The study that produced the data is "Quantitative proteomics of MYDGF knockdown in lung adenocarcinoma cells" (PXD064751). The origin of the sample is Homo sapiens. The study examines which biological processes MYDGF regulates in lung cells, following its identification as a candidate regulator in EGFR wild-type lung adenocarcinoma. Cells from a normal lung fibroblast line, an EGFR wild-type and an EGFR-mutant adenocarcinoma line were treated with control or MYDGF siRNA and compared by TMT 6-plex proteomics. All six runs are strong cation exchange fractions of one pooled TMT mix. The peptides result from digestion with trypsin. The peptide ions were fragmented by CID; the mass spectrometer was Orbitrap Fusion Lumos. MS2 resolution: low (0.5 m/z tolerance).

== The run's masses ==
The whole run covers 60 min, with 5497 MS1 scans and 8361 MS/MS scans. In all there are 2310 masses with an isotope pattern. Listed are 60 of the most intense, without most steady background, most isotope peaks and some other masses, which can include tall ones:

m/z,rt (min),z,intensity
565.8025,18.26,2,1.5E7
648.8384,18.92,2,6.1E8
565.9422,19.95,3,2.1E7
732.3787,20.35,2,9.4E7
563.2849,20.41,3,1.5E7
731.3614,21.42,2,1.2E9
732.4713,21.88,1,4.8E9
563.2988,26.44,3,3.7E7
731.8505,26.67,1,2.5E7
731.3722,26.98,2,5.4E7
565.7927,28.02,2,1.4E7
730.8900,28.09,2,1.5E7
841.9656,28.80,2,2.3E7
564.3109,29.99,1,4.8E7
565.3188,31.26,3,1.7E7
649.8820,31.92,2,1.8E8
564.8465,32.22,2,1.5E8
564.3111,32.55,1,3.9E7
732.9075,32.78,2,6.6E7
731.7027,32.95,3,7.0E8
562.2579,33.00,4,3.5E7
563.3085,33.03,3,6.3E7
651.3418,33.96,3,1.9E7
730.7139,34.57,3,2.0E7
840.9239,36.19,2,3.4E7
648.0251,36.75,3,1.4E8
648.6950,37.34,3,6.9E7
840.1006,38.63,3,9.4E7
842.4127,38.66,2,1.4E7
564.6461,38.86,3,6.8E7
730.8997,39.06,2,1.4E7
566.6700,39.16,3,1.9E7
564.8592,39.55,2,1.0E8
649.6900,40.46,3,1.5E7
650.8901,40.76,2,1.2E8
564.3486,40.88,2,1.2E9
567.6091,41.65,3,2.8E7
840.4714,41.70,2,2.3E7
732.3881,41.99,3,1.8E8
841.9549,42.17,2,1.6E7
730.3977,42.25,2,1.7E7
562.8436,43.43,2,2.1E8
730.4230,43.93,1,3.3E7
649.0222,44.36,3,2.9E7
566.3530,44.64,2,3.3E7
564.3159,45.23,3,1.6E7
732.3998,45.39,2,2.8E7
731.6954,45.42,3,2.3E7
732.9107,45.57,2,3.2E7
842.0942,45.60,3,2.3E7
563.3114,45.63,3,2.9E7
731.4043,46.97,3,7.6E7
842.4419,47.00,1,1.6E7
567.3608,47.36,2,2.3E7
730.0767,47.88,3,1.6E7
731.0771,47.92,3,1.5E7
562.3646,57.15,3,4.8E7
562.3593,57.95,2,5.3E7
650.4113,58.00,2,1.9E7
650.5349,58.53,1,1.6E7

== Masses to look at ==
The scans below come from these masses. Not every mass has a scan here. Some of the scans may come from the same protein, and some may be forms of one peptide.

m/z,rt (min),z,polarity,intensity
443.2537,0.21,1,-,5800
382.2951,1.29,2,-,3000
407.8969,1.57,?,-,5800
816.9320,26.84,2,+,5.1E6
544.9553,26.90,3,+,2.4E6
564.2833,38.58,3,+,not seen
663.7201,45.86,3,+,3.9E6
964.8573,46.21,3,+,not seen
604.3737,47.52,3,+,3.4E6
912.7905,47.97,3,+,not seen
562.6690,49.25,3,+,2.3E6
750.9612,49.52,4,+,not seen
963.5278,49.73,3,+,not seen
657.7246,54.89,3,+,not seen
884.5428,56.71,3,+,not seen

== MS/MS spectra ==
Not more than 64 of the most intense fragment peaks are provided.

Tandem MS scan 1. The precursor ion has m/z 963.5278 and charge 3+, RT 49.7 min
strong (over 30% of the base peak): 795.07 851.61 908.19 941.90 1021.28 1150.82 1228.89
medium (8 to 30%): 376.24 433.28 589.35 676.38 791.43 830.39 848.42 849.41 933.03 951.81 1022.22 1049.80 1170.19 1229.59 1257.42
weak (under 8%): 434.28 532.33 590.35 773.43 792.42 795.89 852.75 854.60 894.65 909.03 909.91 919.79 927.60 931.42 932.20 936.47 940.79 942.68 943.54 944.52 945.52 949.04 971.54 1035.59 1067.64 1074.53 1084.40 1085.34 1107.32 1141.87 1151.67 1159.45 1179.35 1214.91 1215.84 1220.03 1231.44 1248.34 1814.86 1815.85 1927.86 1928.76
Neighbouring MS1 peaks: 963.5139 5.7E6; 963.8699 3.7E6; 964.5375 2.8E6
Interpreted peaks:
- y1, 376.24
- y2, 433.28
- y3, 532.33
- y4, 589.35
- y5, 676.38
- y6, 791.43
- y7, 848.42
- y9, 1074.53
- b8, 1084.40
- b9, 1231.44
- b10++, 795.07
- b11++, 851.61
- b12, 1814.86
- b12++, 908.19
- b13, 1927.86
- b14++, 1021.28
- b15++, 1049.80
- b16++, 1107.32
- b17++, 1150.82
- b18++, 1179.35
- b19++, 1228.89
- b20++, 1257.42
- y6-H2O, 773.43
- y8-H2O, 943.54
- b18-H2O++, 1170.19
- y7-H2O or y18+++, 830.39
- y2 13C, 434.28
- y4 13C, 590.35
- y6 13C, 792.42
- y7 13C, 849.41
- b8 13C, 1085.34
- b12 13C, 1815.85
- b13 13C, 1928.76
Potential peptides:
1. [Acetyl]-M[Oxidation]NPEYDYLFK[TMT6plex]LLLIGDSGVGK[TMT6plex] (confidence 99%)

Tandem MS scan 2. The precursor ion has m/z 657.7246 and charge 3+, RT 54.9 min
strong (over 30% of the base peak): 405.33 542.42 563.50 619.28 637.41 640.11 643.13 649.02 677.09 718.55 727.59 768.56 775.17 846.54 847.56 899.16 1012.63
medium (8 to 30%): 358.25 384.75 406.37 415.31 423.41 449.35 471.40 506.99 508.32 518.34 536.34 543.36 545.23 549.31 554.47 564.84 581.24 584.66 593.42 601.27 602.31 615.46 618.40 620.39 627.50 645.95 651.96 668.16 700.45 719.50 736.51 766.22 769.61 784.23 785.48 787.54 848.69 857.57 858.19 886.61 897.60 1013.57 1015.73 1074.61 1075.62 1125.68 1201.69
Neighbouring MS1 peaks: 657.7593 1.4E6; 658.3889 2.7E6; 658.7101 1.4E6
Interpreted peaks:
- y3, 405.33
- y4, 518.34
- y5, 619.28
- y6, 718.55
- y7, 846.54
- y9, 1074.61
- b3, 542.42
- b5, 768.56
- b6, 897.60
- b7, 1012.63
- b7++, 506.99
- b8, 1125.68
- b8++, 563.50
- b10++, 677.09
- b11++, 727.59
- b12++, 784.23
- b13++, 857.57
- b14++, 899.16
- y6-H2O, 700.45
- b8-H2O++, 554.47
- b9-H2O++, 618.40
- b10-H2O++, 668.16
- b12-H2O++, 775.17
- b2 or y8-H2O++, 471.40
- b9++ or a4, 627.50
- precursor-H2O+++, 651.96
- y3 13C, 406.37
- b3 13C, 543.36
- y5 13C, 620.39
- y6 13C, 719.50
- b5 13C, 769.61
- y7 13C, 847.56
- b7 13C, 1013.57
- y9 13C, 1075.62
Potential peptides:
1. [TMT6plex]-LQAILEDIQVTLFT[Dehydrated]R (confidence 60%)
2. [TMT6plex]-LQAILEDIQVT[Dehydrated]LFTR (confidence 25%)
3. other (confidence 15%)

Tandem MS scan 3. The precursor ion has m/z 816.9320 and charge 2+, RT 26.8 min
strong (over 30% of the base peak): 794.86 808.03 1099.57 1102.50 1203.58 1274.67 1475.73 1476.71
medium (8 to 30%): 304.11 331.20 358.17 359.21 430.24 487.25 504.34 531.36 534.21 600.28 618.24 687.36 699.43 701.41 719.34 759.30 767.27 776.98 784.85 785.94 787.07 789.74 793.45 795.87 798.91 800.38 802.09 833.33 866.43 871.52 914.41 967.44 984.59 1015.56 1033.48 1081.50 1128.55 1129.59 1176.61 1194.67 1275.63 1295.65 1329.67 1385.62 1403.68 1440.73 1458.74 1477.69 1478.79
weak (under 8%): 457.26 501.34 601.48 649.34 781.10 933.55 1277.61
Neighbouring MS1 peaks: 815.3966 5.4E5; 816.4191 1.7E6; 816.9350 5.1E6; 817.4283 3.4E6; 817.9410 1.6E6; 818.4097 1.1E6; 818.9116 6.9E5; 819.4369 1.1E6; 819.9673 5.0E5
Interpreted peaks:
- y6, 767.27
- y7, 914.41
- y8, 1015.56
- y9, 1102.50
- y10, 1203.58
- y11, 1274.67
- b1, 359.21
- b2, 430.24
- b3, 531.36
- b4, 618.24
- b5, 719.34
- b6, 866.43
- b7, 967.44
- b8, 1081.50
- b9, 1194.67
- b10, 1295.65
- b11, 1458.74
- y5-NH3, 649.34
- b4-H2O, 600.28
- b5-H2O, 701.41
- b9-H2O, 1176.61
- b10-H2O, 1277.61
- b11-H2O, 1440.73
- a1, 331.20
- precursor-H2O++, 808.03
- b4-H2O 13C, 601.48
- y11 13C, 1275.63
Potential peptides:
1. [TMT6plex]-EATSTFTNITYR (confidence 99%)

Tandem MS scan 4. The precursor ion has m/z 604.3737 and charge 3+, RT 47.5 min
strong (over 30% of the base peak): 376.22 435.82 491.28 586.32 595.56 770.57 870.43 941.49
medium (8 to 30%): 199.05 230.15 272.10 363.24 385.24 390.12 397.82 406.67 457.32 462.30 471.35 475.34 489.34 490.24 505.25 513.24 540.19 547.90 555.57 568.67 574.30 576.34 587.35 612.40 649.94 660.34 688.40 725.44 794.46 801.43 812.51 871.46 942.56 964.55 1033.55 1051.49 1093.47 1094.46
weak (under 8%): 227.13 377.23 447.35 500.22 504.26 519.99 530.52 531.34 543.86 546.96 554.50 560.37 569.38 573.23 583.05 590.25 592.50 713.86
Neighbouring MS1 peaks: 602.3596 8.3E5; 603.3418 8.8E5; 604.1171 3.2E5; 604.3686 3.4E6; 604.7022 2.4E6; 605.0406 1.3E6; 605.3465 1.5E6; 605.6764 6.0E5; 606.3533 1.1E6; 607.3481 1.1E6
Interpreted peaks:
- y2, 272.10
- y3, 385.24
- y4, 513.24
- y5, 660.34
- y7, 870.43
- y7++, 435.82
- y8++, 500.22
- y9++, 543.86
- b4, 612.40
- b5, 725.44
- b6, 812.51
- b7, 941.49
- b7++, 471.35
- b8++, 519.99
- b9++, 576.34
- b10++, 649.94
- b11++, 713.86
- b12++, 770.57
- y8-H2O++, 491.28
- b6-H2O, 794.46
- b7-H2O++, 462.30
- y7 13C, 871.46
- b7 13C, 942.56
Potential peptides:
1. [TMT6plex]-VLLGLSEPIFQLPR (confidence 99%)

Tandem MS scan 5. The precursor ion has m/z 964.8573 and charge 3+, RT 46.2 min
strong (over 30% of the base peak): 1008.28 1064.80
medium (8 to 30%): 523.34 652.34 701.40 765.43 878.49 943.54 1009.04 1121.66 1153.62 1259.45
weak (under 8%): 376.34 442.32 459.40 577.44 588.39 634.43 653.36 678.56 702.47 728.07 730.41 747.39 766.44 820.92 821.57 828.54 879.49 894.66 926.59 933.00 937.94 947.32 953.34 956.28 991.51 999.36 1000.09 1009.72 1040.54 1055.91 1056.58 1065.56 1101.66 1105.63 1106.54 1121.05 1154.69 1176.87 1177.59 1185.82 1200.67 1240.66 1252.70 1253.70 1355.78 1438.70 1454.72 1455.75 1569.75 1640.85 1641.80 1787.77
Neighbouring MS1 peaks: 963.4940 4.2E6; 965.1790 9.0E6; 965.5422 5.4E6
Interpreted peaks:
- y1, 376.34
- y2, 523.34
- y3, 652.34
- y4, 765.43
- y5, 878.49
- y6, 991.51
- y7, 1105.63
- y8, 1252.70
- y10, 1438.70
- b2, 442.32
- b5, 701.40
- b7, 926.59
- b8, 1040.54
- b9, 1153.62
- b10, 1240.66
- b11, 1355.78
- b11++, 678.56
- b12, 1454.72
- b12++, 728.07
- b13, 1569.75
- b14, 1640.85
- b14++, 820.92
- b15, 1787.77
- b15++, 894.66
- b17++, 1008.28
- b18++, 1064.80
- b19++, 1121.05
- b20++, 1185.82
- b21++, 1259.45
- y4-H2O, 747.39
- y3 13C, 653.36
- b5 13C, 702.47
- y4 13C, 766.44
- y5 13C, 879.49
- y7 13C, 1106.54
- b9 13C, 1154.69
- y8 13C, 1253.70
- b12 13C, 1455.75
- b14 13C, 1641.80
Potential peptides:
1. [TMT6plex]-VLSGDPQNLSDVDAFNLLLEM[Oxidation]K[TMT6plex] (confidence 99%)

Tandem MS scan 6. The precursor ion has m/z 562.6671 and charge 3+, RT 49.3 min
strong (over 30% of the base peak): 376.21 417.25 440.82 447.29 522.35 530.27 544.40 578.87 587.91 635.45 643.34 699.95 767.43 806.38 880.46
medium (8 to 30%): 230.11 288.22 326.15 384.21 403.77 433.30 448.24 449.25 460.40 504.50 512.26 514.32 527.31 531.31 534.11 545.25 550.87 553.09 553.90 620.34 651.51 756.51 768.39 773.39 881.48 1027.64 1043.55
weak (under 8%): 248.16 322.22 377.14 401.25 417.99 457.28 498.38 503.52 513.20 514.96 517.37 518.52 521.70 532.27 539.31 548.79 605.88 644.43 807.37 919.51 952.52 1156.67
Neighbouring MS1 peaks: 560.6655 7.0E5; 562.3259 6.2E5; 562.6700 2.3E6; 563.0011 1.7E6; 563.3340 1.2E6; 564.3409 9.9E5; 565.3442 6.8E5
Interpreted peaks:
- y2, 288.22
- y3, 417.25
- y4, 530.27
- y5, 643.34
- y5++, 322.22
- y6, 806.38
- y6++, 403.77
- y7, 919.51
- y7++, 460.40
- y8++, 534.11
- b2, 457.28
- b3, 620.34
- b4, 767.43
- b4++, 384.21
- b5, 880.46
- b5++, 440.82
- b6, 1043.55
- b6++, 522.35
- b7, 1156.67
- b7++, 578.87
- b8++, 635.45
- b9++, 699.95
- b10++, 756.51
- y4-H2O, 512.26
- y4 13C, 531.31
- y5 13C, 644.43
- b4 13C, 768.39
- y6 13C, 807.37
- b5 13C, 881.48
Potential peptides:
1. [TMT6plex]-NLYFLYLIELR (confidence 99%)

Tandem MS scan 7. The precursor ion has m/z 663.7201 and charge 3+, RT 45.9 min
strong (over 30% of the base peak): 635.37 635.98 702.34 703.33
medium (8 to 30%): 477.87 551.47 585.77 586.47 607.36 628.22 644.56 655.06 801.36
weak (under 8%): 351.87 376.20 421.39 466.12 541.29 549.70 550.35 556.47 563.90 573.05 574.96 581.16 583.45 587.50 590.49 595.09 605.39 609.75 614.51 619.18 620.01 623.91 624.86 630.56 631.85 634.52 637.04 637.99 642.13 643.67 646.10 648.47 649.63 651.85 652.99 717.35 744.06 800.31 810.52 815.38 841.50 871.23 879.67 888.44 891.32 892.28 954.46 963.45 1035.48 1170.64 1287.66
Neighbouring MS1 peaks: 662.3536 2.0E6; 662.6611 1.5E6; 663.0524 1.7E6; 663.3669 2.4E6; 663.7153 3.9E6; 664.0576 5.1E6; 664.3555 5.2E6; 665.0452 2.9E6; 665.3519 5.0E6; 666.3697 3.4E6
Interpreted peaks:
- y5, 605.39
- y6, 702.34
- y7, 801.36
- y8, 888.44
- y9, 1035.48
- y10++, 574.96
- b5, 841.50
- b6, 954.46
- b6++, 477.87
- b7++, 551.47
- b9, 1287.66
- b9++, 644.56
- b8-H2O++, 585.77
- b9-H2O++, 635.37
- y6 13C, 703.33
Potential peptides:
1. [TMT6plex]-ELQQLLFSVPPGYLR (confidence 99%)

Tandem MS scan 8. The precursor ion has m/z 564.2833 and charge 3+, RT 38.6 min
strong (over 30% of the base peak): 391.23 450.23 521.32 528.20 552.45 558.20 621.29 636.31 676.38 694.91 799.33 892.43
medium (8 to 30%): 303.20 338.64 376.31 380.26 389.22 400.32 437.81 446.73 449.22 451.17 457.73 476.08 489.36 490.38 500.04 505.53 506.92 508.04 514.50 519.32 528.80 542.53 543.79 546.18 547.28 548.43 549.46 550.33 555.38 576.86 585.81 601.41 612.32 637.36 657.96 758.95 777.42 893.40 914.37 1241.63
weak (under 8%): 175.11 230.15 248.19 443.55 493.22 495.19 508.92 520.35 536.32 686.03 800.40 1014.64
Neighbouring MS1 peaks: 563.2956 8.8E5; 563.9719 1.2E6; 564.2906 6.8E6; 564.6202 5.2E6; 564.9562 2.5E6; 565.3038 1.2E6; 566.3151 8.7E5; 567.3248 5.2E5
Interpreted peaks:
- y1, 175.11
- y2, 303.20
- y3, 450.23
- y4, 521.32
- y5, 636.31
- y6, 799.33
- y6++, 400.32
- y7, 914.37
- y7++, 457.73
- y10++, 601.41
- b2, 490.38
- b3, 547.28
- b4, 676.38
- b5, 777.42
- b5++, 389.22
- b6, 892.43
- b6++, 446.73
- b7++, 528.20
- b8++, 585.81
- b9, 1241.63
- b9++, 621.29
- b10++, 694.91
- b11++, 758.95
- b6-H2O++, 437.81
- b8-H2O++, 576.86
- b9-H2O++, 612.32
- b10-H2O++, 686.03
- a3 or b7-H2O++, 519.32
- precursor-H2O+++, 558.20
- y3 13C, 451.17
- b3 13C, 548.43
- y5 13C, 637.36
- y6 13C, 800.40
- b6 13C, 893.40
Potential peptides:
1. [TMT6plex]-LFGETDYDAFQR (confidence 99%)

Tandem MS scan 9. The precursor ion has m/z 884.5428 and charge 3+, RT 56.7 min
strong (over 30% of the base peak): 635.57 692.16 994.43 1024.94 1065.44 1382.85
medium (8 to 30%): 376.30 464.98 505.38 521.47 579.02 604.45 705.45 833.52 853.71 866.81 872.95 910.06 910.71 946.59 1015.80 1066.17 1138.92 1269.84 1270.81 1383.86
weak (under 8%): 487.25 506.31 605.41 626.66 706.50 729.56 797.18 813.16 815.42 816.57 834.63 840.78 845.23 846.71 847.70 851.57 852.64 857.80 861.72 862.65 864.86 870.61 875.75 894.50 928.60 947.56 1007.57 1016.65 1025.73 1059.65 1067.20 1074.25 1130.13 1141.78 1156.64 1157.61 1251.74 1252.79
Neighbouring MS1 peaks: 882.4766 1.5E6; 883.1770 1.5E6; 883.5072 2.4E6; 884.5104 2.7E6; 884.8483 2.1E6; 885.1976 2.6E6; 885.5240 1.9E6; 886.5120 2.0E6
Interpreted peaks:
- y1, 376.30
- y2, 505.38
- y3, 604.45
- y4, 705.45
- y5, 833.52
- y6, 946.59
- y7, 1059.65
- y9, 1269.84
- y13++, 862.65
- b5, 729.56
- b9, 1156.64
- b9++, 579.02
- b10++, 635.57
- b15++, 910.06
- b17++, 1024.94
- b18++, 1074.25
- b19++, 1138.92
- y2-H2O, 487.25
- y5-H2O, 815.42
- y17-H2O++, 1066.17
- b17-H2O++, 1015.80
- b18-H2O++, 1065.44
- b7++ or y6-H2O++, 464.98
- b8++ or y7-H2O++, 521.47
- y10++ or b11++, 692.16
- b14++ or y13-H2O++, 853.71
- b11 or y10, 1382.85
- y2 13C, 506.31
- y3 13C, 605.41
- y4 13C, 706.50
- y5 13C, 834.63
- y6 13C, 947.56
- b9 13C, 1157.61
- y9 13C, 1270.81
Potential peptides:
1. [TMT6plex]-GDTLLQALDLLPLLIQTVEK[TMT6plex] (confidence 99%)

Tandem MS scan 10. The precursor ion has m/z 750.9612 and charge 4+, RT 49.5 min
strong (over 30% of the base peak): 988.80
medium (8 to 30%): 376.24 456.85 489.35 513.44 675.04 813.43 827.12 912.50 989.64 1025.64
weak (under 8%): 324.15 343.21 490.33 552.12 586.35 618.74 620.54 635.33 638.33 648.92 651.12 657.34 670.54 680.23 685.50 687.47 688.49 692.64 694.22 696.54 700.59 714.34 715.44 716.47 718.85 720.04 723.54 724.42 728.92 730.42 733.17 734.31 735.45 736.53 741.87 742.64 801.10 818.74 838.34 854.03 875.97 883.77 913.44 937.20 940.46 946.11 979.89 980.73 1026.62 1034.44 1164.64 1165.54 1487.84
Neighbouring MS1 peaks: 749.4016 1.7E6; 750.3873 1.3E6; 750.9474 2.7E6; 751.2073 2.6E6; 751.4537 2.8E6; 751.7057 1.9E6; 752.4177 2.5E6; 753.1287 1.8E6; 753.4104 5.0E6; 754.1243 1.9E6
Interpreted peaks:
- y1, 376.24
- y2, 489.35
- y14++, 827.12
- y17++, 988.80
- b4, 586.35
- b5, 685.50
- b6, 813.43
- b7, 912.50
- b7++, 456.85
- b8, 1025.64
- b8++, 513.44
- b11++, 675.04
- b12++, 723.54
- b17++, 937.20
- y2 13C, 490.33
- b7 13C, 913.44
- b8 13C, 1026.62
Potential peptides:
1. [TMT6plex]-GIEGVQVIPLIPGAGEIIIADNIIK[TMT6plex] (confidence 99%)

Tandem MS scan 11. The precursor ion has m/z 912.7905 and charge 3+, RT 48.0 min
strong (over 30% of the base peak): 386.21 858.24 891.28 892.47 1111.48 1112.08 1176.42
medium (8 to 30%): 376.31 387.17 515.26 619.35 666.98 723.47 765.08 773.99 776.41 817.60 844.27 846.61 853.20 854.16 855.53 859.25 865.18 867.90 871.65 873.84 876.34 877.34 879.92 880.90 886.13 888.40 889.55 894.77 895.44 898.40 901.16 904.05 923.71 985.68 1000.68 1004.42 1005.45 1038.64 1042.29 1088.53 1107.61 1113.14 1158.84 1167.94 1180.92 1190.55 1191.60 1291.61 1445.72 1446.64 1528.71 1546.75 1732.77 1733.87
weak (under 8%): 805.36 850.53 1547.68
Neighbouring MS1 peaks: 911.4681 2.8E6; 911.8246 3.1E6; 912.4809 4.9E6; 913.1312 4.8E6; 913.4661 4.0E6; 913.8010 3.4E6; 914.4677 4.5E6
Interpreted peaks:
- y3, 386.21
- y4, 515.26
- y6, 776.41
- y7, 891.28
- y8, 1004.42
- y9, 1190.55
- y10, 1291.61
- y14++, 889.55
- b8, 1088.53
- b10++, 666.98
- b11, 1445.72
- b11++, 723.47
- b12, 1546.75
- b12++, 773.99
- b13, 1732.77
- b14++, 923.71
- b17++, 1111.48
- b18++, 1176.42
- b12-H2O++, 765.08
- b13-H2O++, 858.24
- y3 13C, 387.17
- y8 13C, 1005.45
- y9 13C, 1191.60
- b12 13C, 1547.68
- b13 13C, 1733.87
Potential peptides:
1. [TMT6plex]-ISPATM[Oxidation]LEDEITWLDNFEPNR (confidence 99%)

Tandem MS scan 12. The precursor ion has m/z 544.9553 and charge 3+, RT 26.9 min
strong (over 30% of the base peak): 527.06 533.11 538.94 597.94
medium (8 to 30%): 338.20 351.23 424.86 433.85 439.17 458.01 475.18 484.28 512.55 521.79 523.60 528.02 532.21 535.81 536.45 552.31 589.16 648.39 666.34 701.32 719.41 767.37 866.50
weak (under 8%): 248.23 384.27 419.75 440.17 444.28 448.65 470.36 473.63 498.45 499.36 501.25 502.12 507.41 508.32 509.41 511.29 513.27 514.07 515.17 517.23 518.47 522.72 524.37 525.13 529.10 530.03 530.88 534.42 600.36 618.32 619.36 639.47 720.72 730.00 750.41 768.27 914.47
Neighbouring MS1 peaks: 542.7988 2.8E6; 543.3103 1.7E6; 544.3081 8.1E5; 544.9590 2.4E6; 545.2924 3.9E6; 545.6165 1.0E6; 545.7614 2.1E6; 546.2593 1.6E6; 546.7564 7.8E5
Same neutral mass as scan 3, at another charge and at about the same time. Recurring here: scan 3's b4, b5, b6, y6 and y7.
Interpreted peaks:
- y2, 338.20
- y3, 439.17
- y4, 552.31
- y5, 666.34
- y6, 767.37
- y6++, 384.27
- y7, 914.47
- y7++, 458.01
- b4, 618.32
- b5, 719.41
- b6, 866.50
- b6++, 433.85
- b7++, 484.28
- b9++, 597.94
- b11++, 730.00
- y6-NH3, 750.41
- b3-H2O, 513.27
- b4-H2O, 600.36
- b5-H2O, 701.32
- b6-H2O++, 424.86
- b10++ or y5-H2O, 648.39
- precursor-H2O+++, 538.94
- y3 13C, 440.17
- y6 13C, 768.27
Potential peptides:
1. [TMT6plex]-EATSTFTNITYR (confidence 99%)

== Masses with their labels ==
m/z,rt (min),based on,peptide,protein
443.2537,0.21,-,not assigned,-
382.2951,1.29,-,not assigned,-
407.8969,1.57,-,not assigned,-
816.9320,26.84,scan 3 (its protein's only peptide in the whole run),[TMT6plex]-EATSTFTNITYR,ITGB3 (rests on one peptide)
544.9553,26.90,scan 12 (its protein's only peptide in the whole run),[TMT6plex]-EATSTFTNITYR,ITGB3 (rests on one peptide)
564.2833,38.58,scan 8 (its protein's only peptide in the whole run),[TMT6plex]-LFGETDYDAFQR,PRPF18 (rests on one peptide)
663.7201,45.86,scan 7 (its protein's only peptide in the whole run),[TMT6plex]-ELQQLLFSVPPGYLR,SLFN11 (rests on one peptide)
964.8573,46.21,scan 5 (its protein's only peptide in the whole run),[TMT6plex]-VLSGDPQNLSDVDAFNLLLEM[Oxidation]K[TMT6plex],TRABD (rests on one peptide)
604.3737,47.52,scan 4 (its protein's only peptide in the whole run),[TMT6plex]-VLLGLSEPIFQLPR,MFN1 (rests on one peptide)
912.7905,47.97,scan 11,[TMT6plex]-ISPATM[Oxidation]LEDEITWLDNFEPNR,USP24
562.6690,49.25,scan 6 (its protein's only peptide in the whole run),[TMT6plex]-NLYFLYLIELR,ERO1A (or a close relative) (rests on one peptide)
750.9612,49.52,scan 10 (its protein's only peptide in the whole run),[TMT6plex]-GIEGVQVIPLIPGAGEIIIADNIIK[TMT6plex],ABCD3 (rests on one peptide)
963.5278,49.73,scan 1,[Acetyl]-M[Oxidation]NPEYDYLFK[TMT6plex]LLLIGDSGVGK[TMT6plex],RAB1A (or a close relative)
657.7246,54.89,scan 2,[TMT6plex]-LQAILEDIQVTLFT[Dehydrated]R (site uncertain),EPRS1
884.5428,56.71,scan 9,[TMT6plex]-GDTLLQALDLLPLLIQTVEK[TMT6plex],GCN1